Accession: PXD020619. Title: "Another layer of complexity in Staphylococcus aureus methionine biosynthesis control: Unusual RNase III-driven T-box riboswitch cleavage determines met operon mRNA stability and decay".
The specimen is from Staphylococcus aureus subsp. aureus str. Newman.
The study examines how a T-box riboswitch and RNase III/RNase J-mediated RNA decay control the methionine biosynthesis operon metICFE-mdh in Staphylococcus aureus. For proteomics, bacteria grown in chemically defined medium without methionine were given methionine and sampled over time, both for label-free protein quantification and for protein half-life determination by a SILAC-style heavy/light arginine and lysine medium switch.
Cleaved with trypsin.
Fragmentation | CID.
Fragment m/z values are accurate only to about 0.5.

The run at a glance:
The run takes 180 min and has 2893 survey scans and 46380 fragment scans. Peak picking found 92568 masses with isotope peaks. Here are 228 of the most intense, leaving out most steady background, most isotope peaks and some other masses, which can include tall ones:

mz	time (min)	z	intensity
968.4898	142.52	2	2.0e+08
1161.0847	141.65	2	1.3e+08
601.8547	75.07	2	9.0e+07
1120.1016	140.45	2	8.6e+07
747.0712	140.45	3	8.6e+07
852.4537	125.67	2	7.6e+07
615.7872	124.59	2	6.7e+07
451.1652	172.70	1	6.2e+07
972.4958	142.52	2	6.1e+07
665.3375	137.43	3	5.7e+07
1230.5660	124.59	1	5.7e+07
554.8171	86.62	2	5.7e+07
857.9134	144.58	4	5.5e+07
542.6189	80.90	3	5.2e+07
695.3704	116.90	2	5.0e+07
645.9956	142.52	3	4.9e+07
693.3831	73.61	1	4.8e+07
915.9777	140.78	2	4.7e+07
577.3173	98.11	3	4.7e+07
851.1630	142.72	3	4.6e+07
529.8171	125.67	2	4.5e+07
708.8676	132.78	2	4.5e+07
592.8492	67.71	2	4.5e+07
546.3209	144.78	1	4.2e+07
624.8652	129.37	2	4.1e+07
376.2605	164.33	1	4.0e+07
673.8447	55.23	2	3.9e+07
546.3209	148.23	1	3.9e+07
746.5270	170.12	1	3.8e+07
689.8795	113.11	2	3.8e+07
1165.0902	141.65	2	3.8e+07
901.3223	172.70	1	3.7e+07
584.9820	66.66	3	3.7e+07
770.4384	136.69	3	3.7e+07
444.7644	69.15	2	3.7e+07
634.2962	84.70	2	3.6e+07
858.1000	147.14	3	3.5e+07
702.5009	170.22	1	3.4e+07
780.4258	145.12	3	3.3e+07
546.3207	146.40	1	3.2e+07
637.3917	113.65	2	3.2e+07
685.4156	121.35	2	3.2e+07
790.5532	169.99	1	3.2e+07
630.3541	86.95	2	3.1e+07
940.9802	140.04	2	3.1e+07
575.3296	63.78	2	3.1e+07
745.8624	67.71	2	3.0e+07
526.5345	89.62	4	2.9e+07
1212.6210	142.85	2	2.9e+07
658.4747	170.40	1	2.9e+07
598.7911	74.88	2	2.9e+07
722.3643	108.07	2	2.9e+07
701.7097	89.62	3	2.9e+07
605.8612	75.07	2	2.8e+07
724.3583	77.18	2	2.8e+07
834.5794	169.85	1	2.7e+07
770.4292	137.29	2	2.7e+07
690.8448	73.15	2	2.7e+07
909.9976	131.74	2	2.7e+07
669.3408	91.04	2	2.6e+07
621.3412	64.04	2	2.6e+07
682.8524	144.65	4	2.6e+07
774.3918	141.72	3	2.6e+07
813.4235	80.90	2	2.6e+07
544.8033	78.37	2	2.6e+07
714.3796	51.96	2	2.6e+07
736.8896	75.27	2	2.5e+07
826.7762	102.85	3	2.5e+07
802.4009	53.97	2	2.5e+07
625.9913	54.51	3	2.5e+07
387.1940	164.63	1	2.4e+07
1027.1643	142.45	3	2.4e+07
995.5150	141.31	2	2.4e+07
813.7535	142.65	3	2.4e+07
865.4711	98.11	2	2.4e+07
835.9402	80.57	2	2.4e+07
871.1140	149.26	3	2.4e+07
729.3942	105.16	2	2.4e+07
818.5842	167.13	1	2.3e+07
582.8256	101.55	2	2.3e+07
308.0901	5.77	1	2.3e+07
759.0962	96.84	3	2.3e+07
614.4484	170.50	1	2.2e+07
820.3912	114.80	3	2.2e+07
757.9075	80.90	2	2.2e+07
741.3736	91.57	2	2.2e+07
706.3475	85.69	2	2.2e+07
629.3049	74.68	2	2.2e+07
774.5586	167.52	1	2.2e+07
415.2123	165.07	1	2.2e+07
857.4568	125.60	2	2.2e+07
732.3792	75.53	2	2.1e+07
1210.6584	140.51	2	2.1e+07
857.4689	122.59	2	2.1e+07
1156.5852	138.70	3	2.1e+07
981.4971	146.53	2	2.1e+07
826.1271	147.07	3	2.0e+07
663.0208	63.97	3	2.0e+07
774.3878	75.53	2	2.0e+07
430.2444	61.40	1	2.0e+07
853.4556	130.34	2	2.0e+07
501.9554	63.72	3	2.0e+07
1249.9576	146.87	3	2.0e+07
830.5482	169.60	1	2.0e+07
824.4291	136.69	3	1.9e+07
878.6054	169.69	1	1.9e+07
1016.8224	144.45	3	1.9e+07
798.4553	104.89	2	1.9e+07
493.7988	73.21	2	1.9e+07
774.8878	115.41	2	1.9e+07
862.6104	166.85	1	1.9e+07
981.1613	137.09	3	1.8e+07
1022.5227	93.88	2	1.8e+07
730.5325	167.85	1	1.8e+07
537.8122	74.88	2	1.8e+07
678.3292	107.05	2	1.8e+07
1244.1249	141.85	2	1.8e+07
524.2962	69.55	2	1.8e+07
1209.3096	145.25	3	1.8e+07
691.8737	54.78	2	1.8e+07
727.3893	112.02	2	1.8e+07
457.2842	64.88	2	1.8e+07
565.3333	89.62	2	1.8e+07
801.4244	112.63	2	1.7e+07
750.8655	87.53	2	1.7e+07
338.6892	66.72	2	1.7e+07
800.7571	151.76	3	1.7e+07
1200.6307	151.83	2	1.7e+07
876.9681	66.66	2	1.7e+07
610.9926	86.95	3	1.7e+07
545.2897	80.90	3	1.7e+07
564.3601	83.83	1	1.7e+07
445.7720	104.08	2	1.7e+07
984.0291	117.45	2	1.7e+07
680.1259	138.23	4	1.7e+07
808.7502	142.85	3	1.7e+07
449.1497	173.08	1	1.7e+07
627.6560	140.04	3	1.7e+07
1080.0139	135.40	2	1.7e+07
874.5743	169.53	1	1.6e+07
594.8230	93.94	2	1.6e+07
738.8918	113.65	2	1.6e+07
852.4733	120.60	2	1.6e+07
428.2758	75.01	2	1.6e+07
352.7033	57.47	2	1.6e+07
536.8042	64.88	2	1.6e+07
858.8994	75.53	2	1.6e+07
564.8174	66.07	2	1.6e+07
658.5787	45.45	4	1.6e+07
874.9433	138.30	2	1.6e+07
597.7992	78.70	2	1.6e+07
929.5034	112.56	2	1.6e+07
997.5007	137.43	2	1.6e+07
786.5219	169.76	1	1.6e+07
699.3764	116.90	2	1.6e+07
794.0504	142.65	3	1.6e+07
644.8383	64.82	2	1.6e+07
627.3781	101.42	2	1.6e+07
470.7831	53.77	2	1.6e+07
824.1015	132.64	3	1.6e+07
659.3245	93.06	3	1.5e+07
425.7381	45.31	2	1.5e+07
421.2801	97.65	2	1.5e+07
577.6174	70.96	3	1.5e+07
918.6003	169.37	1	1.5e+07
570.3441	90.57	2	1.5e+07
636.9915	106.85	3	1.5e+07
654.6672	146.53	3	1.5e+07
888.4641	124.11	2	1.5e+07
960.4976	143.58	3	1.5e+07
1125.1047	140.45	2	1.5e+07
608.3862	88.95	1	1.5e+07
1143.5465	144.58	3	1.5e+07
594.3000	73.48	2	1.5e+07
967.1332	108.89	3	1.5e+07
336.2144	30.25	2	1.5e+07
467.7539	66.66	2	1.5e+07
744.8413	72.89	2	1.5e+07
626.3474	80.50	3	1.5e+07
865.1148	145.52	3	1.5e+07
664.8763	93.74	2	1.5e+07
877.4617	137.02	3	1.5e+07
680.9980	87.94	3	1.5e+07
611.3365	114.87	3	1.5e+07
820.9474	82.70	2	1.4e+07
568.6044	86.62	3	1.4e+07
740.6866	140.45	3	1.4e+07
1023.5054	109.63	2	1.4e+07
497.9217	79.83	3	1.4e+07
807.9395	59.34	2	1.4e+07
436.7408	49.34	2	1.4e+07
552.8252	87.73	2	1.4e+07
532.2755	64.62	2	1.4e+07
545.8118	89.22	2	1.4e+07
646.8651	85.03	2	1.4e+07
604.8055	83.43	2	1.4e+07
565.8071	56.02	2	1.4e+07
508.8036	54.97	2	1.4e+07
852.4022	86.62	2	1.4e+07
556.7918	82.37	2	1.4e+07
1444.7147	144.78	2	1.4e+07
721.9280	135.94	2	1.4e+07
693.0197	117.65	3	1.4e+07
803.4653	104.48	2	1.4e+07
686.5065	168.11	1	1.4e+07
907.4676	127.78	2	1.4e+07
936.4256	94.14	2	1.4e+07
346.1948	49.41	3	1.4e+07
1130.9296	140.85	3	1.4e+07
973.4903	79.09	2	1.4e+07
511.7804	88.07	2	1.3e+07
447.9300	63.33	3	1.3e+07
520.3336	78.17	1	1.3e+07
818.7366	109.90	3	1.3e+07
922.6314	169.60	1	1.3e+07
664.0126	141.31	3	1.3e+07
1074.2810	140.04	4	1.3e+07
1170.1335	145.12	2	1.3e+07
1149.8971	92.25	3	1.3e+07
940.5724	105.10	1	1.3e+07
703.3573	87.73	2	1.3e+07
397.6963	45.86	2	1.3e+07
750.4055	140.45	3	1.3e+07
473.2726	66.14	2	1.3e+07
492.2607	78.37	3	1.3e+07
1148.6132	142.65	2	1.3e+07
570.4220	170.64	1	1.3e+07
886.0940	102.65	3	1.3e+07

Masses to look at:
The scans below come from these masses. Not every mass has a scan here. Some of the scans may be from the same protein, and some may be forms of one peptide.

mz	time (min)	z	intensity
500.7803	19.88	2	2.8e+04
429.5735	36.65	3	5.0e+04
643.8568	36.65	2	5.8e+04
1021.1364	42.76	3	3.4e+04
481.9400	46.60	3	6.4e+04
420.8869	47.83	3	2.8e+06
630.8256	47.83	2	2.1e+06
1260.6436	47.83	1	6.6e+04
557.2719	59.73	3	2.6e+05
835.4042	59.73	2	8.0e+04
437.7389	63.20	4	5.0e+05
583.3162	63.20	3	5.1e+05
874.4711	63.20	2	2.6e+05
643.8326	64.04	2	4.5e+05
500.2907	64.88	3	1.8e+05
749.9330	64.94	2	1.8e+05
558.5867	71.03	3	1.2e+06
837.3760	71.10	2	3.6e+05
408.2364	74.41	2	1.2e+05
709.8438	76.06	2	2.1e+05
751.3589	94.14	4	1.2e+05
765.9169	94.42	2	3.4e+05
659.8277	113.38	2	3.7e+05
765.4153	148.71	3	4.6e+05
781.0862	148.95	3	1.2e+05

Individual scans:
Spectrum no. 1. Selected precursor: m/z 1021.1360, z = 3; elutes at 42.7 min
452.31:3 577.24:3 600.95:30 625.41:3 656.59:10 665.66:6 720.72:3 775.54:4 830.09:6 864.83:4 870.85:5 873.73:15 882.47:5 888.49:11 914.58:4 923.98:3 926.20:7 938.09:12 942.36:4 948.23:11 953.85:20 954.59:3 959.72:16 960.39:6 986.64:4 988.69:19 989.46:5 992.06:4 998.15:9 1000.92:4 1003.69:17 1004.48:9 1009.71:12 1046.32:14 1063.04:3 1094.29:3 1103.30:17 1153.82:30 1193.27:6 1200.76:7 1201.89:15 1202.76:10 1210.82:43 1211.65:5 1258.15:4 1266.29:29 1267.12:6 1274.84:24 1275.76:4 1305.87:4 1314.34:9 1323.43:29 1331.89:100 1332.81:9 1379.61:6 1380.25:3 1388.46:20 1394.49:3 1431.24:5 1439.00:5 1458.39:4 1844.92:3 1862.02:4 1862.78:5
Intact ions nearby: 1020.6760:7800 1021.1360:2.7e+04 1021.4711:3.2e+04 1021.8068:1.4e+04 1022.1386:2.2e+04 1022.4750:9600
Peptide candidates:
1. ANTLNQNTNDTESSNQEPSLQQDKEQK	almost certain
Peak labels:
452.31 3 y7^2
577.24 3 ?
600.95 30 y10^2
625.41 3 ?
656.59 10 ?
665.66 6 ?
720.72 3 ?
775.54 4 y6
830.09 6 y14^2
864.83 4 ?
870.85 5 ?
873.73 15 y15^2
882.47 5 ?
888.49 11 y23^3
914.58 4 ?
923.98 3 ?
926.20 7 ?
938.09 12 y16^2
942.36 4 ?
948.23 11 ?
953.85 20 ?
954.59 3 ?
959.72 16 y25^3
960.39 6 ?
986.64 4 ?
988.69 19 y17^2
989.46 5 ?
992.06 4 ?
998.15 9 ?
1000.92 4 ?
1003.69 17 ?
1004.48 9 ?
1009.71 12 ?
1046.32 14 y18^2
1063.04 3 ?
1094.29 3 ?
1103.30 17 y19^2
1153.82 30 y20^2
1193.27 6 ?
1200.76 7 y10
1201.89 15 y21-H2O^2 or y21-NH3^2
1202.76 10 ?
1210.82 43 y21^2
1211.65 5 ?
1258.15 4 ?
1266.29 29 ?
1267.12 6 ?
1274.84 24 y22^2
1275.76 4 ?
1305.87 4 ?
1314.34 9 ?
1323.43 29 ?
1331.89 100 y23^2
1332.81 9 ?
1379.61 6 ?
1380.25 3 ?
1388.46 20 y24^2
1394.49 3 ?
1431.24 5 ?
1439.00 5 y25^2
1458.39 4 b26^2
1844.92 3 ?
1862.02 4 ?
1862.78 5 ?

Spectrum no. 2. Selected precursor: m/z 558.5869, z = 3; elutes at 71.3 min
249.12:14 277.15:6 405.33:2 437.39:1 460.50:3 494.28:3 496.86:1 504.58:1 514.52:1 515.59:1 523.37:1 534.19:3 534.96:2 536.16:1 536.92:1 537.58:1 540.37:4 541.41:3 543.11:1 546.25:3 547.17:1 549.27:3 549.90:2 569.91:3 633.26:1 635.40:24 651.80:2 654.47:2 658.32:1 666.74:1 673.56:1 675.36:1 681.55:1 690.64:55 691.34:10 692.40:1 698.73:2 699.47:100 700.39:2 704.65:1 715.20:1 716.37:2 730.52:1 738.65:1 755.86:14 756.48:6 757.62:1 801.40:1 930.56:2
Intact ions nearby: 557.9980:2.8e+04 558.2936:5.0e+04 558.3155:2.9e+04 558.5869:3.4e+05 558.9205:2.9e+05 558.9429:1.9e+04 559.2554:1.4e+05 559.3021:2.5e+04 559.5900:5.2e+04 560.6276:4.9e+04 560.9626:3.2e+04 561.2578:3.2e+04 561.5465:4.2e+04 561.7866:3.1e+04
Peptide candidates:
1. YLQMAHEFC(+57.02)PYSK	almost certain
Peak labels:
249.12 14 a2
277.15 6 b2
405.33 2 ?
437.39 1 ?
460.50 3 ?
494.28 3 y4
496.86 1 ?
504.58 1 ?
514.52 1 ?
515.59 1 ?
523.37 1 ?
534.19 3 y8^2
534.96 2 ?
536.16 1 ?
536.92 1 ?
537.58 1 ?
540.37 4 ?
541.41 3 ?
543.11 1 ?
546.25 3 ?
547.17 1 ?
549.27 3 ?
549.90 2 ?
569.91 3 y9^2
633.26 1 ?
635.40 24 y10^2
651.80 2 ?
654.47 2 ?
658.32 1 ?
666.74 1 ?
673.56 1 ?
675.36 1 ?
681.55 1 ?
690.64 55 y11-H2O^2
691.34 10 ?
692.40 1 ?
698.73 2 ?
699.47 100 y11^2
700.39 2 ?
704.65 1 ?
715.20 1 ?
716.37 2 ?
730.52 1 ?
738.65 1 ?
755.86 14 ?
756.48 6 ?
757.62 1 ?
801.40 1 ?
930.56 2 ?

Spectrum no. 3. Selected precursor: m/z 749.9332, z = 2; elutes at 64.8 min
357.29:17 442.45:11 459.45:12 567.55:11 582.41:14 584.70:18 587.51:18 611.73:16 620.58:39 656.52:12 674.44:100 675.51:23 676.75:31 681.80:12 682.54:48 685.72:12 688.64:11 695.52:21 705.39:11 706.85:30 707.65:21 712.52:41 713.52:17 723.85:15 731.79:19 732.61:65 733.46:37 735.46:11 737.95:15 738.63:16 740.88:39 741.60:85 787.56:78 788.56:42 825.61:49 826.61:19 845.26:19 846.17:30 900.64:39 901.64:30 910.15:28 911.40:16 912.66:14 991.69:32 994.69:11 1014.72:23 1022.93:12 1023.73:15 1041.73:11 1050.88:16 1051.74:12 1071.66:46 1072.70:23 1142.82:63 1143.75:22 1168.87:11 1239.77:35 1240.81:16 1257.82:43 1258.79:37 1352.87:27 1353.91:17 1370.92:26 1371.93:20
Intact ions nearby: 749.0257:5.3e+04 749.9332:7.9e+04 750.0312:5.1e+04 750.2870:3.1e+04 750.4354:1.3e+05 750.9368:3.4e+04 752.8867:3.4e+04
Peptide candidates:
1. KLDAGNIISQQAIK	almost certain
Peak labels:
357.29 17 b3
442.45 11 ?
459.45 12 y4
567.55 11 ?
582.41 14 b6-NH3
584.70 18 ?
587.51 18 y5
611.73 16 ?
620.58 39 b12^2 or y12-H2O^2
656.52 12 y6-H2O
674.44 100 y6
675.51 23 y6 iso1
676.75 31 ?
681.80 12 ?
682.54 48 ?
685.72 12 ?
688.64 11 ?
695.52 21 b7-NH3
705.39 11 ?
706.85 30 ?
707.65 21 ?
712.52 41 b7
713.52 17 b7 iso1
723.85 15 ?
731.79 19 ?
732.61 65 ?
733.46 37 ?
735.46 11 ?
737.95 15 ?
738.63 16 ?
740.88 39 parent-H2O^2
741.60 85 ?
787.56 78 y7
788.56 42 y7 iso1
825.61 49 b8
826.61 19 b8 iso1
845.26 19 ?
846.17 30 ?
900.64 39 y8
901.64 30 ?
910.15 28 ?
911.40 16 ?
912.66 14 b9
991.69 32 ?
994.69 11 ?
1014.72 23 y9
1022.93 12 ?
1023.73 15 b10-NH3
1041.73 11 ?
1050.88 16 ?
1051.74 12 ?
1071.66 46 y10
1072.70 23 y10 iso1
1142.82 63 y11
1143.75 22 y11 iso1
1168.87 11 b11
1239.77 35 b12
1240.81 16 ?
1257.82 43 y12
1258.79 37 y12 iso1
1352.87 27 b13
1353.91 17 b13 iso1
1370.92 26 y13
1371.93 20 y13 iso1

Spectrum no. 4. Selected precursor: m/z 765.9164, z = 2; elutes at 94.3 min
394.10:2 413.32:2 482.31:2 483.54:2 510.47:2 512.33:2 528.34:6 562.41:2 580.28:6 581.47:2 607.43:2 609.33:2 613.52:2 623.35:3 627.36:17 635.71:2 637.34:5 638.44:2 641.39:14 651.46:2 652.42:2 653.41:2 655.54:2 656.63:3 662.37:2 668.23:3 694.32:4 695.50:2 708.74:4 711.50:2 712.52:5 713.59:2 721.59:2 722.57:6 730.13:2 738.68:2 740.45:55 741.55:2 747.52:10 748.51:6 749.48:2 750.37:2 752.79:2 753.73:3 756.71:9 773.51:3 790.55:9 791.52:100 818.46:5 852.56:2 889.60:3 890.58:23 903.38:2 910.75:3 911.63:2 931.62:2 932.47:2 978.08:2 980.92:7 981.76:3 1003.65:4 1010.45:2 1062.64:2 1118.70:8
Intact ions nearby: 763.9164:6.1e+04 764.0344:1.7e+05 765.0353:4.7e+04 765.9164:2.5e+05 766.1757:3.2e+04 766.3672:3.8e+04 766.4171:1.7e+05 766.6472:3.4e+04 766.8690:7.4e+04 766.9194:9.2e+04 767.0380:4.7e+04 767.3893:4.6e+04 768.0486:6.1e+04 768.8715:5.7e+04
Peptide candidates:
1. ALDIDIVPPAQADGK(+8.01)	about even
2. AIDIDIVPPAQADGK(+8.01)	about even
Peak labels (top candidate):
394.10 2 ?
413.32 2 b4
482.31 2 ?
483.54 2 ?
510.47 2 b5-H2O
512.33 2 ?
528.34 6 b5
562.41 2 ?
580.28 6 y6-NH3
581.47 2 y6-NH3 iso1
607.43 2 ?
609.33 2 ?
613.52 2 ?
623.35 3 b6-H2O
627.36 17 ?
635.71 2 ?
637.34 5 ?
638.44 2 ?
641.39 14 b6
651.46 2 ?
652.42 2 ?
653.41 2 ?
655.54 2 ?
656.63 3 ?
662.37 2 ?
668.23 3 ?
694.32 4 ?
695.50 2 ?
708.74 4 ?
711.50 2 ?
712.52 5 a7
713.59 2 ?
721.59 2 ?
722.57 6 b7-H2O
730.13 2 ?
738.68 2 ?
740.45 55 b7
741.55 2 b7 iso1
747.52 10 ?
748.51 6 ?
749.48 2 ?
750.37 2 ?
752.79 2 ?
753.73 3 ?
756.71 9 parent-H2O^2
773.51 3 y8-H2O
790.55 9 ?
791.52 100 y8
818.46 5 ?
852.56 2 ?
889.60 3 ?
890.58 23 y9
903.38 2 ?
910.75 3 ?
911.63 2 ?
931.62 2 ?
932.47 2 ?
978.08 2 ?
980.92 7 ?
981.76 3 ?
1003.65 4 y10
1010.45 2 ?
1062.64 2 ?
1118.70 8 y11

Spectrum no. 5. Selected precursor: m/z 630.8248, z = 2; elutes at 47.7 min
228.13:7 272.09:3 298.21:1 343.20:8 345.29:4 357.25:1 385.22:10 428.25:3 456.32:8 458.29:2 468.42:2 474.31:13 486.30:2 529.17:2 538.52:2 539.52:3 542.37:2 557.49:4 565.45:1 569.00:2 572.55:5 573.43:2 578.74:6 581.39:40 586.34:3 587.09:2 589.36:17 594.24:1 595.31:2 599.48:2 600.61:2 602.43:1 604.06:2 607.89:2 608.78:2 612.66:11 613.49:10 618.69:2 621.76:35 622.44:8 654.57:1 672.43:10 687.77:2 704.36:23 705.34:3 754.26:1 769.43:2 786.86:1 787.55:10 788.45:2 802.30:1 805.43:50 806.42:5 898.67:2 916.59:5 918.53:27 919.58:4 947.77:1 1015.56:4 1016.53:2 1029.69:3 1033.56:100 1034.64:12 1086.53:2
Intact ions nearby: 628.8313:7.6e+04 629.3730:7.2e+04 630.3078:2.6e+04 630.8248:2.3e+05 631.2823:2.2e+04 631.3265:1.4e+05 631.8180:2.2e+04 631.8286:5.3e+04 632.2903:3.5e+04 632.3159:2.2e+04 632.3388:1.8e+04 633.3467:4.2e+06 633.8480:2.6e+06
Peptide candidates:
1. VKDLTDDELGR	almost certain
Peak labels:
228.13 7 b2
272.09 3 ?
298.21 1 ?
343.20 8 b3
345.29 4 y3
357.25 1 ?
385.22 10 b7-H2O^2
428.25 3 ?
456.32 8 ?
458.29 2 ?
468.42 2 ?
474.31 13 y4
486.30 2 ?
529.17 2 ?
538.52 2 ?
539.52 3 b5-H2O
542.37 2 ?
557.49 4 b5
565.45 1 ?
569.00 2 ?
572.55 5 ?
573.43 2 ?
578.74 6 ?
581.39 40 y10^2
586.34 3 ?
587.09 2 ?
589.36 17 y5
594.24 1 ?
595.31 2 ?
599.48 2 ?
600.61 2 ?
602.43 1 ?
604.06 2 ?
607.89 2 ?
608.78 2 ?
612.66 11 ?
613.49 10 ?
618.69 2 ?
621.76 35 parent-H2O^2
622.44 8 ?
654.57 1 ?
672.43 10 b6
687.77 2 ?
704.36 23 y6
705.34 3 y6 iso1
754.26 1 ?
769.43 2 b7-H2O
786.86 1 ?
787.55 10 b7
788.45 2 ?
802.30 1 ?
805.43 50 y7
806.42 5 y7 iso1
898.67 2 ?
916.59 5 b8
918.53 27 y8
919.58 4 y8 iso1
947.77 1 ?
1015.56 4 y9-H2O
1016.53 2 ?
1029.69 3 b9
1033.56 100 y9
1034.64 12 y9 iso1
1086.53 2 ?

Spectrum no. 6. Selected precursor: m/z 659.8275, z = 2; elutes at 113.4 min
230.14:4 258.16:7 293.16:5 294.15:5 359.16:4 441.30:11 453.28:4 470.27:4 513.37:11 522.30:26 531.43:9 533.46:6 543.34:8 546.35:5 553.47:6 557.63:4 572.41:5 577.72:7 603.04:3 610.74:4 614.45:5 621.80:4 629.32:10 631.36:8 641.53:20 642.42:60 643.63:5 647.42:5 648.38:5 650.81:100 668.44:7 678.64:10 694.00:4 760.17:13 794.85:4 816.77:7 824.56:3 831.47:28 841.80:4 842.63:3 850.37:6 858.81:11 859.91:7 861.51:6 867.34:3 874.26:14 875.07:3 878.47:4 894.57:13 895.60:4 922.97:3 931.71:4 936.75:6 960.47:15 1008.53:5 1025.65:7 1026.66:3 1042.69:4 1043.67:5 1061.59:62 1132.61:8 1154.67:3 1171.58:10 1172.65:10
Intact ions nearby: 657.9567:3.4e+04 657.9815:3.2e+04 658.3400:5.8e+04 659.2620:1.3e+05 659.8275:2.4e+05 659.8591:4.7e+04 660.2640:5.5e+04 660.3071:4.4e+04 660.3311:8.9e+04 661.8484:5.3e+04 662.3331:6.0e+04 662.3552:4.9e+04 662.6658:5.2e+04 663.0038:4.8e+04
Peptide candidates:
1. WATEYNIFFK	almost certain
Peak labels:
230.14 4 a2
258.16 7 b2
293.16 5 ?
294.15 5 y2
359.16 4 b3
441.30 11 y3
453.28 4 ?
470.27 4 b4-H2O
513.37 11 ?
522.30 26 y8-H2O^2
531.43 9 y8^2
533.46 6 ?
543.34 8 ?
546.35 5 ?
553.47 6 ?
557.63 4 ?
572.41 5 ?
577.72 7 ?
603.04 3 ?
610.74 4 ?
614.45 5 ?
621.80 4 ?
629.32 10 ?
631.36 8 ?
641.53 20 ?
642.42 60 ?
643.63 5 ?
647.42 5 ?
648.38 5 ?
650.81 100 parent-H2O^2
668.44 7 y5
678.64 10 ?
694.00 4 ?
760.17 13 ?
794.85 4 ?
816.77 7 ?
824.56 3 ?
831.47 28 y6
841.80 4 ?
842.63 3 ?
850.37 6 ?
858.81 11 ?
859.91 7 ?
861.51 6 b7-NH3
867.34 3 ?
874.26 14 ?
875.07 3 ?
878.47 4 b7
894.57 13 ?
895.60 4 ?
922.97 3 ?
931.71 4 ?
936.75 6 ?
960.47 15 y7
1008.53 5 b8-NH3
1025.65 7 b8
1026.66 3 b8 iso1
1042.69 4 ?
1043.67 5 y8-H2O
1061.59 62 y8
1132.61 8 y9
1154.67 3 b9-H2O
1171.58 10 ?
1172.65 10 ?

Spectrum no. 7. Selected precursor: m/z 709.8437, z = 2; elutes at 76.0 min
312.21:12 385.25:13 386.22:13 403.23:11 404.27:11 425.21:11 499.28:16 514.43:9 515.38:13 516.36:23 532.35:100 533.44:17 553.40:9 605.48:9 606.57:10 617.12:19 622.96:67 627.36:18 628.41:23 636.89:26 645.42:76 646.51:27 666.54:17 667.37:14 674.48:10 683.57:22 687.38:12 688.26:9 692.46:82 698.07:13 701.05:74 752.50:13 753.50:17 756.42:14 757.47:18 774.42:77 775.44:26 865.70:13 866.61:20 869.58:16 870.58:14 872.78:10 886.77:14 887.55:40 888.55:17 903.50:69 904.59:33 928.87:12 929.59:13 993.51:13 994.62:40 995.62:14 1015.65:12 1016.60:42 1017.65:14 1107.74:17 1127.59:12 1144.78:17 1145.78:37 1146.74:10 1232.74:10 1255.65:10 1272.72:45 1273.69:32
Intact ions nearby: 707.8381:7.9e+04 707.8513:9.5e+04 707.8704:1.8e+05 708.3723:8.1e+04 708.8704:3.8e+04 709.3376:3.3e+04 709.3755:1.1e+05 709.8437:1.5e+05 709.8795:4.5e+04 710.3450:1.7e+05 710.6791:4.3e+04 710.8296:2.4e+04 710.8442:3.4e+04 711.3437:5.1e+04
Peptide candidates:
1. WSELEEIKEQQ	almost certain
Peak labels:
312.21 12 ?
385.25 13 b3-H2O
386.22 13 ?
403.23 11 b3
404.27 11 y3
425.21 11 ?
499.28 16 ?
514.43 9 ?
515.38 13 y4-NH3
516.36 23 b4
532.35 100 y4
533.44 17 y4 iso1
553.40 9 ?
605.48 9 ?
606.57 10 ?
617.12 19 y10^2
622.96 67 ?
627.36 18 b5-H2O
628.41 23 ?
636.89 26 ?
645.42 76 y5
646.51 27 y5 iso1
666.54 17 ?
667.37 14 ?
674.48 10 ?
683.57 22 ?
687.38 12 ?
688.26 9 ?
692.46 82 ?
698.07 13 ?
701.05 74 parent-H2O^2
752.50 13 ?
753.50 17 ?
756.42 14 b6-H2O
757.47 18 y6-NH3
774.42 77 y6 or b6
775.44 26 ?
865.70 13 ?
866.61 20 ?
869.58 16 b7-H2O
870.58 14 ?
872.78 10 ?
886.77 14 ?
887.55 40 b7
888.55 17 b7 iso1
903.50 69 y7
904.59 33 y7 iso1
928.87 12 ?
929.59 13 ?
993.51 13 ?
994.62 40 ?
995.62 14 ?
1015.65 12 b8
1016.60 42 y8
1017.65 14 y8 iso1
1107.74 17 ?
1127.59 12 b9-NH3
1144.78 17 b9
1145.78 37 y9
1146.74 10 y9 iso1
1232.74 10 y10
1255.65 10 b10-NH3
1272.72 45 b10
1273.69 32 b10 iso1

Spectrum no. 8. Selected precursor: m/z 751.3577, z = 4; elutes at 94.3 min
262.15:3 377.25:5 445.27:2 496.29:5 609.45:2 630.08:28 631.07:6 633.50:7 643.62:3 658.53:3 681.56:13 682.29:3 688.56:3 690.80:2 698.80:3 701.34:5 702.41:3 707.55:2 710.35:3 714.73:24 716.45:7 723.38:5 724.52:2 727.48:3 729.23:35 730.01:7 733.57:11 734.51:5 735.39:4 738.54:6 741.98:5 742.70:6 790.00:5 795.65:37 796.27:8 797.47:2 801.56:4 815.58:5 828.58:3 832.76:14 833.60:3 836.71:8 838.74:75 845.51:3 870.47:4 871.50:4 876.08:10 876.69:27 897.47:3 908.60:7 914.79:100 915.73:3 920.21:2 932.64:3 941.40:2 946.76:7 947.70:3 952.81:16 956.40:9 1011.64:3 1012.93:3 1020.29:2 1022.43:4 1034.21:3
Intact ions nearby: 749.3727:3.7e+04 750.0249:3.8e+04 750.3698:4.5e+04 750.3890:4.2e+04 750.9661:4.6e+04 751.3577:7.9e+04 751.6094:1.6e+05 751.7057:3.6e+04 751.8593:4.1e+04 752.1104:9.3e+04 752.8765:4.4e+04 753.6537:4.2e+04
Peptide candidates:
1. FNDLENEVNQQYKDDKGELNLAYSR	almost certain
Peak labels:
262.15 3 ?
377.25 5 b3
445.27 2 ?
496.29 5 y4
609.45 2 y5
630.08 28 ?
631.07 6 ?
633.50 7 ?
643.62 3 ?
658.53 3 ?
681.56 13 y17^3
682.29 3 ?
688.56 3 ?
690.80 2 y12^2
698.80 3 ?
701.34 5 ?
702.41 3 ?
707.55 2 ?
710.35 3 ?
714.73 24 y18^3
716.45 7 ?
723.38 5 y6
724.52 2 y6 iso1
727.48 3 ?
729.23 35 ?
730.01 7 ?
733.57 11 b6
734.51 5 b6 iso1
735.39 4 ?
738.54 6 ?
741.98 5 ?
742.70 6 ?
790.00 5 ?
795.65 37 y20^3
796.27 8 ?
797.47 2 ?
801.56 4 ?
815.58 5 ?
828.58 3 ?
832.76 14 y21-H2O^3 or y21-NH3^3
833.60 3 ?
836.71 8 ?
838.74 75 y21^3
845.51 3 ?
870.47 4 ?
871.50 4 ?
876.08 10 y22^3
876.69 27 ?
897.47 3 ?
908.60 7 ?
914.79 100 y23^3 or b23^3
915.73 3 ?
920.21 2 ?
932.64 3 ?
941.40 2 ?
946.76 7 ?
947.70 3 ?
952.81 16 y24^3
956.40 9 ?
1011.64 3 ?
1012.93 3 ?
1020.29 2 ?
1022.43 4 y9
1034.21 3 ?

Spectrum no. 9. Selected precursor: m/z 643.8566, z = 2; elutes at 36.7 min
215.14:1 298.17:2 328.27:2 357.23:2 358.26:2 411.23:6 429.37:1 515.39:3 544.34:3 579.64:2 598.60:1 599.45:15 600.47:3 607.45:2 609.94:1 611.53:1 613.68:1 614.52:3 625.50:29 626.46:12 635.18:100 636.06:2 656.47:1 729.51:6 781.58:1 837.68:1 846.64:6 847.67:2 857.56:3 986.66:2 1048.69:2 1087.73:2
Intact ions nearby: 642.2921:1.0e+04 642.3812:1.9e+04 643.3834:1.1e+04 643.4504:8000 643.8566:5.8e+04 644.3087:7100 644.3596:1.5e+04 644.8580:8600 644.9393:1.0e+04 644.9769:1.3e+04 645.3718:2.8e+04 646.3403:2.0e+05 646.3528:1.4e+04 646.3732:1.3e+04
Peptide candidates:
1. QATEKDVVQIR	almost certain
Peak labels:
215.14 1 ?
298.17 2 ?
328.27 2 ?
357.23 2 ?
358.26 2 ?
411.23 6 ?
429.37 1 ?
515.39 3 y4
544.34 3 y9^2
579.64 2 ?
598.60 1 ?
599.45 15 ?
600.47 3 ?
607.45 2 ?
609.94 1 ?
611.53 1 ?
613.68 1 ?
614.52 3 y5
625.50 29 ?
626.46 12 ?
635.18 100 parent-H2O^2
636.06 2 ?
656.47 1 ?
729.51 6 y6
781.58 1 ?
837.68 1 ?
846.64 6 ?
847.67 2 ?
857.56 3 y7
986.66 2 ?
1048.69 2 ?
1087.73 2 ?

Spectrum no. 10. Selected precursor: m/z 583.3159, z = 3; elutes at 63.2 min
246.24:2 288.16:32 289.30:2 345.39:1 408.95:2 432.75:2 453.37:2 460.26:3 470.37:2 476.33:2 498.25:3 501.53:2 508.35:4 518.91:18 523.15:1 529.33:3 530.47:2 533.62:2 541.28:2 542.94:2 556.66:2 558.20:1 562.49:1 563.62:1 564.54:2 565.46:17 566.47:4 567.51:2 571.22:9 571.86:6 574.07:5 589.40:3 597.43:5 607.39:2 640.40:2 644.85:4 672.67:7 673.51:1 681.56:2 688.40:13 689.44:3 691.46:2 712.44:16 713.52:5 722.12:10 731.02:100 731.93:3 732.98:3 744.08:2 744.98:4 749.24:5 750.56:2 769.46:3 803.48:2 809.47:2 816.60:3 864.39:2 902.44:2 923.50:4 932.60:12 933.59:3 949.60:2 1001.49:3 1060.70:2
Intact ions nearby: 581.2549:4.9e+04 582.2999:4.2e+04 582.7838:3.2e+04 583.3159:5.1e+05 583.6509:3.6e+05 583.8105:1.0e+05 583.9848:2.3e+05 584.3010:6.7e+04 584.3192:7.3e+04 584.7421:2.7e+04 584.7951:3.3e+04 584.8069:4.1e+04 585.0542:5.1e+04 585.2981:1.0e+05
Peptide candidates:
1. IREVVDGYKVEGDLR	almost certain
Peak labels:
246.24 2 ?
288.16 32 y2
289.30 2 ?
345.39 1 ?
408.95 2 y7^2
432.75 2 ?
453.37 2 ?
460.26 3 y4
470.37 2 ?
476.33 2 ?
498.25 3 b4
501.53 2 ?
508.35 4 ?
518.91 18 y9^2
523.15 1 ?
529.33 3 ?
530.47 2 ?
533.62 2 ?
541.28 2 ?
542.94 2 ?
556.66 2 ?
558.20 1 ?
562.49 1 ?
563.62 1 ?
564.54 2 ?
565.46 17 ?
566.47 4 ?
567.51 2 ?
571.22 9 y5-H2O or b10-H2O^2
571.86 6 ?
574.07 5 ?
589.40 3 y5
597.43 5 b5
607.39 2 ?
640.40 2 ?
644.85 4 b11^2
672.67 7 ?
673.51 1 ?
681.56 2 ?
688.40 13 y6
689.44 3 y6 iso1
691.46 2 ?
712.44 16 b6
713.52 5 b6 iso1
722.12 10 b13-H2O^2
731.02 100 b13^2
731.93 3 ?
732.98 3 ?
744.08 2 ?
744.98 4 ?
749.24 5 ?
750.56 2 ?
769.46 3 b7
803.48 2 ?
809.47 2 ?
816.60 3 y7
864.39 2 ?
902.44 2 ?
923.50 4 ?
932.60 12 b8
933.59 3 b8 iso1
949.60 2 ?
1001.49 3 ?
1060.70 2 ?

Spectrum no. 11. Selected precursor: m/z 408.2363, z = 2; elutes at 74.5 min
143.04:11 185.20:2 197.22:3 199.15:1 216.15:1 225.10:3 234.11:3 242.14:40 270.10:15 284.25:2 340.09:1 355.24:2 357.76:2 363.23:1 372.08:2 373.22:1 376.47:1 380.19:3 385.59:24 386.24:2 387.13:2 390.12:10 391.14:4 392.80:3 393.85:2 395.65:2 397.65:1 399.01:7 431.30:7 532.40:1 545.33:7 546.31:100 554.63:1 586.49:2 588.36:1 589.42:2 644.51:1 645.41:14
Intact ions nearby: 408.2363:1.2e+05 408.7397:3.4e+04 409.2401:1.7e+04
Peptide candidates:
1. LGLFEAR(+10.01)	highly likely
Peak labels:
143.04 11 a2
185.20 2 ?
197.22 3 ?
199.15 1 ?
216.15 1 ?
225.10 3 ?
234.11 3 ?
242.14 40 ?
270.10 15 ?
284.25 2 ?
340.09 1 ?
355.24 2 ?
357.76 2 ?
363.23 1 ?
372.08 2 ?
373.22 1 ?
376.47 1 ?
380.19 3 ?
385.59 24 y3
386.24 2 ?
387.13 2 ?
390.12 10 ?
391.14 4 ?
392.80 3 ?
393.85 2 ?
395.65 2 ?
397.65 1 ?
399.01 7 ?
431.30 7 b4
532.40 1 ?
545.33 7 ?
546.31 100 ?
554.63 1 ?
586.49 2 ?
588.36 1 ?
589.42 2 ?
644.51 1 ?
645.41 14 y5

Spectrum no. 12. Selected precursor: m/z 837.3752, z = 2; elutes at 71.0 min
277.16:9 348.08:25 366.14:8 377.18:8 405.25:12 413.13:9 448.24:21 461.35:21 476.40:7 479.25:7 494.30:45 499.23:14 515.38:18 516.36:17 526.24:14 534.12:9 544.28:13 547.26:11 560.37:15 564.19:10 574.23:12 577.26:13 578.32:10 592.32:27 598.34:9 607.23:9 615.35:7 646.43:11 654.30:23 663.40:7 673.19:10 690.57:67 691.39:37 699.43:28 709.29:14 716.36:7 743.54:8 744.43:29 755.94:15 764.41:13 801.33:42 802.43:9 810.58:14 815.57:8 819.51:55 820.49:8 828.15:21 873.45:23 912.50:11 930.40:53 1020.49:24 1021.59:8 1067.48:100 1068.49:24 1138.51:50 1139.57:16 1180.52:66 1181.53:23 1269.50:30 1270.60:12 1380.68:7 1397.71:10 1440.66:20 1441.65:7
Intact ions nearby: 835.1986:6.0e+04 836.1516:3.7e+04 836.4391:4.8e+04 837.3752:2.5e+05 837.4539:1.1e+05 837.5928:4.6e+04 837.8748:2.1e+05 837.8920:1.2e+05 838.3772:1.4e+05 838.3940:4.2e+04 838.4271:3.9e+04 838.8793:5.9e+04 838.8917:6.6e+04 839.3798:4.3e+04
Same neutral mass as scan 2, in a different charge state and at about the same time. Shared peaks include that scan's b2, y4 and y11^2.
Peptide candidates:
1. YLQMAHEFC(+57.02)PYSK	almost certain
Peak labels:
277.16 9 b2
348.08 25 ?
366.14 8 ?
377.18 8 a3
405.25 12 b3
413.13 9 ?
448.24 21 ?
461.35 21 ?
476.40 7 y4-H2O
479.25 7 ?
494.30 45 y4
499.23 14 ?
515.38 18 ?
516.36 17 ?
526.24 14 ?
534.12 9 ?
544.28 13 ?
547.26 11 ?
560.37 15 ?
564.19 10 ?
574.23 12 ?
577.26 13 ?
578.32 10 ?
592.32 27 ?
598.34 9 ?
607.23 9 b5
615.35 7 ?
646.43 11 ?
654.30 23 y5
663.40 7 ?
673.19 10 ?
690.57 67 y11-H2O^2
691.39 37 ?
699.43 28 y11^2
709.29 14 ?
716.36 7 a6
743.54 8 ?
744.43 29 b6
755.94 15 ?
764.41 13 b12^2
801.33 42 y6
802.43 9 y6 iso1
810.58 14 ?
815.57 8 ?
819.51 55 ?
820.49 8 ?
828.15 21 ?
873.45 23 b7
912.50 11 ?
930.40 53 y7
1020.49 24 b8
1021.59 8 b8 iso1
1067.48 100 y8
1068.49 24 y8 iso1
1138.51 50 y9
1139.57 16 y9 iso1
1180.52 66 b9
1181.53 23 b9 iso1
1269.50 30 y10
1270.60 12 y10 iso1
1380.68 7 y11-NH3
1397.71 10 y11
1440.66 20 b11
1441.65 7 b11 iso1

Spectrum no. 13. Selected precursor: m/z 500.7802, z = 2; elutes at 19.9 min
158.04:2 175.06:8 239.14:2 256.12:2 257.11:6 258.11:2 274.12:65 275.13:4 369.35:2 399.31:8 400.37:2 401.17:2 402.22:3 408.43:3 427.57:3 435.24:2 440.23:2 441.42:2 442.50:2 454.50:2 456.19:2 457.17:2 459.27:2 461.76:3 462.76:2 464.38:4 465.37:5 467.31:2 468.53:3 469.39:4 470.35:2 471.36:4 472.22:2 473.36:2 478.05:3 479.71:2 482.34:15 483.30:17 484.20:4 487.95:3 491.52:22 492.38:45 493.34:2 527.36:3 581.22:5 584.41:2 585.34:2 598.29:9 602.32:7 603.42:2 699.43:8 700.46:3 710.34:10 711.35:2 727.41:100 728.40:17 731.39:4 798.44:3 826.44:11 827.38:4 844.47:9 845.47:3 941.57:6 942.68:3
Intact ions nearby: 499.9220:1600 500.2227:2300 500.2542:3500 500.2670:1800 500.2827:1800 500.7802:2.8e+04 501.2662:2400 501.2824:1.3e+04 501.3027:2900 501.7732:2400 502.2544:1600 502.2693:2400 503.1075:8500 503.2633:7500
Peptide candidates:
1. RIEQAEVR	almost certain
Peak labels:
158.04 2 y1-NH3
175.06 8 y1
239.14 2 ?
256.12 2 y2-H2O
257.11 6 y2-NH3
258.11 2 ?
274.12 65 y2
275.13 4 ?
369.35 2 ?
399.31 8 b3
400.37 2 b3 iso1
401.17 2 ?
402.22 3 ?
408.43 3 ?
427.57 3 ?
435.24 2 ?
440.23 2 ?
441.42 2 ?
442.50 2 ?
454.50 2 ?
456.19 2 y4-H2O
457.17 2 ?
459.27 2 ?
461.76 3 ?
462.76 2 ?
464.38 4 ?
465.37 5 ?
467.31 2 ?
468.53 3 ?
469.39 4 ?
470.35 2 ?
471.36 4 ?
472.22 2 ?
473.36 2 ?
478.05 3 ?
479.71 2 ?
482.34 15 ?
483.30 17 ?
484.20 4 ?
487.95 3 ?
491.52 22 parent-H2O^2
492.38 45 ?
493.34 2 ?
527.36 3 b4
581.22 5 b5-NH3
584.41 2 ?
585.34 2 ?
598.29 9 b5
602.32 7 y5
603.42 2 y5 iso1
699.43 8 a6
700.46 3 ?
710.34 10 b6-NH3
711.35 2 b6-NH3 iso1
727.41 100 b6
728.40 17 b6 iso1
731.39 4 y6
798.44 3 a7
826.44 11 b7
827.38 4 ?
844.47 9 y7
845.47 3 y7 iso1
941.57 6 ?
942.68 3 ?

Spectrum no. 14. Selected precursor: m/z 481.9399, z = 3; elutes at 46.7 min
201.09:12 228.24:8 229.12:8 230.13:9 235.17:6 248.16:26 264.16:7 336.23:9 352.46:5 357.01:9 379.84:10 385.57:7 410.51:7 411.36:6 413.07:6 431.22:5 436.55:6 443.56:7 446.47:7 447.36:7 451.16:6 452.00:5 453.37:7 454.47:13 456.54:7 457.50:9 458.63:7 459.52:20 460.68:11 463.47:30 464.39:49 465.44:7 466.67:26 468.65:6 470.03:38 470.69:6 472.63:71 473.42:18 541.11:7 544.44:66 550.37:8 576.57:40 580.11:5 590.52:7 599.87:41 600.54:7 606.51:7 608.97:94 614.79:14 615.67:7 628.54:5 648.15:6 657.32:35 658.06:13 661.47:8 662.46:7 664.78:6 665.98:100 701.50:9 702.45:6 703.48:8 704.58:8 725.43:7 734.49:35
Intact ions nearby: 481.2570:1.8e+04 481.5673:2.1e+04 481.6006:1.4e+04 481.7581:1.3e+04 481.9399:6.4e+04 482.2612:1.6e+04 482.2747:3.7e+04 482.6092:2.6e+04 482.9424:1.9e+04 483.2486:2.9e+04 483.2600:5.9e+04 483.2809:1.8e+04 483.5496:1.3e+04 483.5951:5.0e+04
Peptide candidates:
1. INEPGTIIETTKK	highly likely
Peak labels:
201.09 12 ?
228.24 8 b2
229.12 8 ?
230.13 9 ?
235.17 6 ?
248.16 26 ?
264.16 7 ?
336.23 9 ?
352.46 5 ?
357.01 9 b3
379.84 10 ?
385.57 7 ?
410.51 7 ?
411.36 6 ?
413.07 6 ?
431.22 5 ?
436.55 6 ?
443.56 7 ?
446.47 7 ?
447.36 7 ?
451.16 6 ?
452.00 5 ?
453.37 7 ?
454.47 13 ?
456.54 7 ?
457.50 9 ?
458.63 7 ?
459.52 20 ?
460.68 11 ?
463.47 30 ?
464.39 49 ?
465.44 7 ?
466.67 26 ?
468.65 6 ?
470.03 38 ?
470.69 6 ?
472.63 71 ?
473.42 18 ?
541.11 7 ?
544.44 66 y10^2
550.37 8 ?
576.57 40 b11-H2O^2
580.11 5 ?
590.52 7 ?
599.87 41 ?
600.54 7 ?
606.51 7 ?
608.97 94 y11^2
614.79 14 ?
615.67 7 ?
628.54 5 ?
648.15 6 ?
657.32 35 ?
658.06 13 ?
661.47 8 ?
662.46 7 ?
664.78 6 ?
665.98 100 y12^2
701.50 9 ?
702.45 6 ?
703.48 8 ?
704.58 8 ?
725.43 7 b7
734.49 35 ?

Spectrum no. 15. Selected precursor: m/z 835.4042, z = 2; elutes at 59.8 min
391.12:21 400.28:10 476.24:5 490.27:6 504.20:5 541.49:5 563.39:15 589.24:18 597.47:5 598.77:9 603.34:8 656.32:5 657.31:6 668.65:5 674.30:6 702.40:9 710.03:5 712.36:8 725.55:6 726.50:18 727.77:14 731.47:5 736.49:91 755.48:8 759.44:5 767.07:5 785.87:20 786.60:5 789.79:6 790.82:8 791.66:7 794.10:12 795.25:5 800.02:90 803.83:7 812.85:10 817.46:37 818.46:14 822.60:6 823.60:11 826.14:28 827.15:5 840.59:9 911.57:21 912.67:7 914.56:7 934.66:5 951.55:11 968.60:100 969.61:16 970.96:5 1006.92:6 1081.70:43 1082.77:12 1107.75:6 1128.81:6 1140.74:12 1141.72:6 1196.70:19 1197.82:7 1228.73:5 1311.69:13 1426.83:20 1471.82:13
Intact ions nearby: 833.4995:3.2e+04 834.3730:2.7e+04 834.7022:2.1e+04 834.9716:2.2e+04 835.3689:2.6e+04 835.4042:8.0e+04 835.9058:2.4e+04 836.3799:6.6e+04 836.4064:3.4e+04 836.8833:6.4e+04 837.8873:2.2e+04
Peptide candidates:
1. VVC(+57.02)DDIGANYYRPK	almost certain
Peak labels:
391.12 21 ?
400.28 10 y3
476.24 5 ?
490.27 6 ?
504.20 5 ?
541.49 5 y9^2
563.39 15 y4
589.24 18 b5
597.47 5 ?
598.77 9 y10^2
603.34 8 ?
656.32 5 y11^2
657.31 6 ?
668.65 5 ?
674.30 6 ?
702.40 9 b6
710.03 5 ?
712.36 8 ?
725.55 6 ?
726.50 18 y5
727.77 14 ?
731.47 5 a7
736.49 91 y12^2
755.48 8 ?
759.44 5 b7
767.07 5 ?
785.87 20 y13^2
786.60 5 ?
789.79 6 ?
790.82 8 ?
791.66 7 ?
794.10 12 ?
795.25 5 ?
800.02 90 ?
803.83 7 ?
812.85 10 ?
817.46 37 ?
818.46 14 ?
822.60 6 y6-H2O
823.60 11 y6-NH3
826.14 28 ?
827.15 5 ?
840.59 9 y6
911.57 21 y7
912.67 7 y7 iso1
914.56 7 ?
934.66 5 ?
951.55 11 y8-NH3
968.60 100 y8
969.61 16 y8 iso1
970.96 5 ?
1006.92 6 ?
1081.70 43 y9
1082.77 12 y9 iso1
1107.75 6 ?
1128.81 6 ?
1140.74 12 ?
1141.72 6 ?
1196.70 19 y10
1197.82 7 y10 iso1
1228.73 5 ?
1311.69 13 y11
1426.83 20 b12
1471.82 13 y12

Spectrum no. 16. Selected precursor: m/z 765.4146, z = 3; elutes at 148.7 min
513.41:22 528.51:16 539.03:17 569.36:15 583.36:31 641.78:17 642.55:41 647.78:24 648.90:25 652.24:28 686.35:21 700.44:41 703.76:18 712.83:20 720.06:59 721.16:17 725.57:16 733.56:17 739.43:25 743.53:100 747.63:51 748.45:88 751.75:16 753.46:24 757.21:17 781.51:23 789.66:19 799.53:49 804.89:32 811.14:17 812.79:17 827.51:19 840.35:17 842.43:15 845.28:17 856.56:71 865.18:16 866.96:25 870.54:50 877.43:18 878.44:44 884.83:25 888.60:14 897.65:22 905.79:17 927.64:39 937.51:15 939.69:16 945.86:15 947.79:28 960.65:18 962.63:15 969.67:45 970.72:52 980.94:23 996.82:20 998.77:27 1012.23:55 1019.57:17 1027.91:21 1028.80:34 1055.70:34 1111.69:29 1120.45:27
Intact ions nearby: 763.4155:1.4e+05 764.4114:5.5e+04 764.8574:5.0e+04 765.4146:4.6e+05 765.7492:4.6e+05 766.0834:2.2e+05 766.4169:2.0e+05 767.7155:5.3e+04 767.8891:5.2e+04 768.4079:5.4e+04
Peptide candidates:
1. GVTVEEAIAQLQQAITEQLSR(+10.01)	almost certain
Peak labels:
513.41 22 y4
528.51 16 y9^2
539.03 17 ?
569.36 15 ?
583.36 31 ?
641.78 17 ?
642.55 41 y5
647.78 24 ?
648.90 25 y11^2
652.24 28 ?
686.35 21 b7
700.44 41 ?
703.76 18 ?
712.83 20 ?
720.06 59 b14^2
721.16 17 ?
725.57 16 ?
733.56 17 ?
739.43 25 ?
743.53 100 y6
747.63 51 ?
748.45 88 y13^2
751.75 16 ?
753.46 24 ?
757.21 17 ?
781.51 23 b8-H2O
789.66 19 ?
799.53 49 b8
804.89 32 y14^2
811.14 17 ?
812.79 17 ?
827.51 19 ?
840.35 17 ?
842.43 15 ?
845.28 17 ?
856.56 71 y7
865.18 16 ?
866.96 25 ?
870.54 50 b9
877.43 18 ?
878.44 44 ?
884.83 25 ?
888.60 14 ?
897.65 22 ?
905.79 17 ?
927.64 39 y8
937.51 15 ?
939.69 16 ?
945.86 15 ?
947.79 28 ?
960.65 18 ?
962.63 15 ?
969.67 45 y17^2
970.72 52 ?
980.94 23 ?
996.82 20 ?
998.77 27 ?
1012.23 55 b19^2
1019.57 17 ?
1027.91 21 ?
1028.80 34 ?
1055.70 34 y9
1111.69 29 b11
1120.45 27 ?

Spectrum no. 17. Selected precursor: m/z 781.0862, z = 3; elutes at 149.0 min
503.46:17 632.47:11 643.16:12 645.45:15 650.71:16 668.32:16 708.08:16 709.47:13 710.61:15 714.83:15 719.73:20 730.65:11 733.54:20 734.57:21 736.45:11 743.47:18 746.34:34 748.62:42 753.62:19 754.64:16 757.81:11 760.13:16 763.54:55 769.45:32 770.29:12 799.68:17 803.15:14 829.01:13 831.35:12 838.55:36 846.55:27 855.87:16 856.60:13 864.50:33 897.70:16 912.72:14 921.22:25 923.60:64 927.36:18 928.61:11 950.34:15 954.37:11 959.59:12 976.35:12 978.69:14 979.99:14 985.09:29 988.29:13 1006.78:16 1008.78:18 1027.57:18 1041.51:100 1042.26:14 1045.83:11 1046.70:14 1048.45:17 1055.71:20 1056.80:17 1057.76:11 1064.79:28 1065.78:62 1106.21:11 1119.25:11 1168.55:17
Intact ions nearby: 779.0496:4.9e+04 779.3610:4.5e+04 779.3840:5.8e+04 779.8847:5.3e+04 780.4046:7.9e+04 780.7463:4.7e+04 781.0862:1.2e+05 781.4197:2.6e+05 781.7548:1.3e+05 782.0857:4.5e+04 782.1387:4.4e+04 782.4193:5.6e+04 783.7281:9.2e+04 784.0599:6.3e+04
Peptide candidates:
1. (+57.02)-GVTVEEAIAQLQQAITEQLSR	about even
2. GVTVEE(+57.02)AIAQLQQAITEQLSR	less likely
Peak labels (top candidate):
503.46 17 y4
632.47 11 y5
643.16 12 ?
645.45 15 ?
650.71 16 ?
668.32 16 ?
708.08 16 y12^2
709.47 13 ?
710.61 15 ?
714.83 15 ?
719.73 20 ?
730.65 11 ?
733.54 20 y6
734.57 21 ?
736.45 11 ?
743.47 18 b7 or y13^2
746.34 34 ?
748.62 42 b14^2
753.62 19 ?
754.64 16 ?
757.81 11 ?
760.13 16 ?
763.54 55 ?
769.45 32 ?
770.29 12 ?
799.68 17 ?
803.15 14 ?
829.01 13 ?
831.35 12 ?
838.55 36 b8-H2O
846.55 27 y7
855.87 16 b16^2
856.60 13 b8
864.50 33 ?
897.70 16 ?
912.72 14 ?
921.22 25 ?
923.60 64 ?
927.36 18 ?
928.61 11 ?
950.34 15 ?
954.37 11 ?
959.59 12 ?
976.35 12 ?
978.69 14 ?
979.99 14 ?
985.09 29 ?
988.29 13 ?
1006.78 16 ?
1008.78 18 ?
1027.57 18 ?
1041.51 100 ?
1042.26 14 ?
1045.83 11 y9
1046.70 14 ?
1048.45 17 ?
1055.71 20 b10
1056.80 17 ?
1057.76 11 ?
1064.79 28 y19^2
1065.78 62 ?
1106.21 11 ?
1119.25 11 ?
1168.55 17 ?

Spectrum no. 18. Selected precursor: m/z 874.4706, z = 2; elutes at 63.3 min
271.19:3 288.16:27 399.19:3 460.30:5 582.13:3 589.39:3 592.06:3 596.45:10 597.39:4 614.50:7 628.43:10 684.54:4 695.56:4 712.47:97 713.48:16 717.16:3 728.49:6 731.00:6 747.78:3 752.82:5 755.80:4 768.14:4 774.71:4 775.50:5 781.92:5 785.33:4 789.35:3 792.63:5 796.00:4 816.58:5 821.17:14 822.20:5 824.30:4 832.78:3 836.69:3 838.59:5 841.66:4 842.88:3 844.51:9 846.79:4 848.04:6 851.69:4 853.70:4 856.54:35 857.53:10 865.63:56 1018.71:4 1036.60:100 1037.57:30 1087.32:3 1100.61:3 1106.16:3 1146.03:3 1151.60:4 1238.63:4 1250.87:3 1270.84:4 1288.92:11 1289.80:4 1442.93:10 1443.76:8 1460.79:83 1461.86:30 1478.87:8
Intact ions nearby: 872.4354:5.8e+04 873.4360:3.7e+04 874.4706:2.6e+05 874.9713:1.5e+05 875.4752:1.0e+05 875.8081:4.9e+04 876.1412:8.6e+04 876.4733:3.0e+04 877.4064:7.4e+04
Same neutral mass as scan 10, in a different charge state and at about the same time. Recurring here: that scan's b5, b6, y2, y4, y5 and y7.
Peptide candidates:
1. IREVVDGYKVEGDLR	almost certain
Peak labels:
271.19 3 y2-NH3
288.16 27 y2
399.19 3 b3
460.30 5 y4
582.13 3 ?
589.39 3 y5
592.06 3 ?
596.45 10 ?
597.39 4 b5
614.50 7 ?
628.43 10 ?
684.54 4 a6
695.56 4 b6-NH3
712.47 97 b6
713.48 16 b6 iso1
717.16 3 ?
728.49 6 ?
731.00 6 ?
747.78 3 ?
752.82 5 ?
755.80 4 ?
768.14 4 ?
774.71 4 ?
775.50 5 ?
781.92 5 ?
785.33 4 ?
789.35 3 ?
792.63 5 ?
796.00 4 ?
816.58 5 y7
821.17 14 ?
822.20 5 ?
824.30 4 ?
832.78 3 ?
836.69 3 ?
838.59 5 ?
841.66 4 ?
842.88 3 ?
844.51 9 ?
846.79 4 ?
848.04 6 ?
851.69 4 ?
853.70 4 ?
856.54 35 ?
857.53 10 ?
865.63 56 parent-H2O^2
1018.71 4 ?
1036.60 100 y9
1037.57 30 y9 iso1
1087.32 3 ?
1100.61 3 ?
1106.16 3 ?
1146.03 3 ?
1151.60 4 y10
1238.63 4 ?
1250.87 3 ?
1270.84 4 b11-H2O
1288.92 11 b11
1289.80 4 b11 iso1
1442.93 10 b13-H2O
1443.76 8 ?
1460.79 83 b13
1461.86 30 b13 iso1
1478.87 8 y13

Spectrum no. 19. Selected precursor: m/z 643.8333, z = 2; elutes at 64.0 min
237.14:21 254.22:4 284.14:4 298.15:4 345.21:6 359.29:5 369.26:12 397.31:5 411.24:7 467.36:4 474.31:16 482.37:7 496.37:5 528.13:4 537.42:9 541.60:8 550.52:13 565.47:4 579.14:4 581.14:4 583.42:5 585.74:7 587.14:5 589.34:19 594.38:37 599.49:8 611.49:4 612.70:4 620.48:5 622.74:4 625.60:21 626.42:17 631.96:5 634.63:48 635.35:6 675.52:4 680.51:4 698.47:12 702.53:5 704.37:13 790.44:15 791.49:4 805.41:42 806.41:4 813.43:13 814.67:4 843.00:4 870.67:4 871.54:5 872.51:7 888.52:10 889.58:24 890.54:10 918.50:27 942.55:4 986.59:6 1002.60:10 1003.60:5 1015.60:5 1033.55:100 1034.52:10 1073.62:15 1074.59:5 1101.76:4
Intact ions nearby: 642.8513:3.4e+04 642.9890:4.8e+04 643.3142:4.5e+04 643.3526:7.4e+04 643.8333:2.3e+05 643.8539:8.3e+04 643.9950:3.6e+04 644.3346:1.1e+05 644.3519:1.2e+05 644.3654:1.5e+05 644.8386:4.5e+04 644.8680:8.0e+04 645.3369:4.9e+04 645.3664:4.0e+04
Compared with scan 5, the neutral mass is about 26.02 Da heavier. The peaks in common include that scan's y3, y4, y5, y6, y7, y8 and y9. Shifted by that mass: scan 5's b2 to 254.22, b3 to 369.26, b5 to 583.42, b6 to 698.47, b7 to 813.43.
Peptide candidates:
1. (+26.02)-VKDLTDDELGR	more likely than not
Peak labels:
237.14 21 b2-NH3
254.22 4 b2
284.14 4 ?
298.15 4 ?
345.21 6 y3
359.29 5 ?
369.26 12 b3
397.31 5 ?
411.24 7 ?
467.36 4 ?
474.31 16 y4
482.37 7 b4
496.37 5 ?
528.13 4 ?
537.42 9 ?
541.60 8 ?
550.52 13 ?
565.47 4 b5-H2O
579.14 4 ?
581.14 4 ?
583.42 5 b5
585.74 7 ?
587.14 5 ?
589.34 19 y5
594.38 37 ?
599.49 8 ?
611.49 4 ?
612.70 4 ?
620.48 5 ?
622.74 4 ?
625.60 21 ?
626.42 17 ?
631.96 5 ?
634.63 48 parent-H2O^2
635.35 6 ?
675.52 4 ?
680.51 4 ?
698.47 12 b6
702.53 5 ?
704.37 13 y6
790.44 15 ?
791.49 4 ?
805.41 42 y7
806.41 4 y7 iso1
813.43 13 b7
814.67 4 ?
843.00 4 ?
870.67 4 ?
871.54 5 ?
872.51 7 ?
888.52 10 ?
889.58 24 ?
890.54 10 ?
918.50 27 y8
942.55 4 b8
986.59 6 ?
1002.60 10 ?
1003.60 5 ?
1015.60 5 y9-H2O
1033.55 100 y9
1034.52 10 y9 iso1
1073.62 15 ?
1074.59 5 ?
1101.76 4 ?

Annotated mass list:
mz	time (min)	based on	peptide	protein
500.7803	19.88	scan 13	RIEQAEVR	ABC transporter, ATP-binding protein (A0A0H3K7H8)
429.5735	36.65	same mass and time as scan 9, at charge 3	QATEKDVVQIR	Acetyltransferase, GNAT family protein (A0A0H3KES2)
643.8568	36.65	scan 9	QATEKDVVQIR	Acetyltransferase, GNAT family protein (A0A0H3KES2)
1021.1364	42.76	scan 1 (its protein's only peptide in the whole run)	ANTLNQNTNDTESSNQEPSLQQDKEQK	Uncharacterized protein (A0A0H3KJ48) (rests on one peptide)
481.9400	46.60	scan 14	INEPGTIIETTKK	fmt
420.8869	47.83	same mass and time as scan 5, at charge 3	VKDLTDDELGR	rpsM
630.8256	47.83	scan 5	VKDLTDDELGR	rpsM
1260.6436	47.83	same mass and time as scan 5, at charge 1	VKDLTDDELGR	rpsM
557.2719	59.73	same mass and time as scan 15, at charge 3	VVC(+57.02)DDIGANYYRPK	cpfC
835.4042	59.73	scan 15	VVC(+57.02)DDIGANYYRPK	cpfC
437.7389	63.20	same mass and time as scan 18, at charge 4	IREVVDGYKVEGDLR	rpsM
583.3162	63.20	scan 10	IREVVDGYKVEGDLR	rpsM
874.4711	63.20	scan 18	IREVVDGYKVEGDLR	rpsM
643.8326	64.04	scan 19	(+26.02)-VKDLTDDELGR (uncertain)	rpsM, if the peptide is right
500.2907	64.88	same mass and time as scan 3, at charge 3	KLDAGNIISQQAIK	fmt
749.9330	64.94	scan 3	KLDAGNIISQQAIK	fmt
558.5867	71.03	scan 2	YLQMAHEFC(+57.02)PYSK	SAV0828
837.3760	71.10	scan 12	YLQMAHEFC(+57.02)PYSK	SAV0828
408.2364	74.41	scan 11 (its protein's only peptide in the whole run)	LGLFEAR(+10.01)	Uncharacterized protein (A0AA40MKJ4) (rests on one peptide)
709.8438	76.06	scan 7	WSELEEIKEQQ	ABC transporter, ATP-binding protein (A0A0H3K7H8)
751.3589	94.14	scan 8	FNDLENEVNQQYKDDKGELNLAYSR	ABC transporter, ATP-binding protein (A0A0H3K7H8)
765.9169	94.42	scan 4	ALDIDIVPPAQADGK(+8.01) (I or L uncertain)	SAV0828
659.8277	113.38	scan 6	WATEYNIFFK	Cyclic-di-AMP phosphodiesterase (A0A0H3K601)
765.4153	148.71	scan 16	GVTVEEAIAQLQQAITEQLSR(+10.01)	Cyclic-di-AMP phosphodiesterase (A0A0H3K601)
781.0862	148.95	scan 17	(+57.02)-GVTVEEAIAQLQQAITEQLSR (uncertain)	Cyclic-di-AMP phosphodiesterase (A0A0H3K601), if the peptide is right

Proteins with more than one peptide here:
- Scans 2, 4 and 12: 2 peptides of Organic hydroperoxide resistance protein-like (SAV0828, Q99VH8). These scans cover residues 25-39 and 112-124 of its 140 residues.
- Scans 3 and 14: 2 peptides of Methionyl-tRNA formyltransferase (fmt, A6QGB6). These scans cover residues 141-154 and 255-267 of its 311 residues.
- Scans 5, 10 and 18: 2 peptides of Small ribosomal subunit protein uS13 (rpsM, A6QJ68). These scans cover residues 45-70 of its 121 residues. Scan 19 may belong here too.
- Scans 6 and 16: 2 peptides of Cyclic-di-AMP phosphodiesterase (NWMN_0013, A0A0H3K601). These scans cover residues 209-218 and 631-651 of its 655 residues. Scan 17 may belong here too.
- Scans 7, 8 and 13: 3 peptides of ABC transporter, ATP-binding protein (NWMN_0688, A0A0H3K7H8). These scans cover residues 291-315, 571-578 and 617-627 of its 627 residues.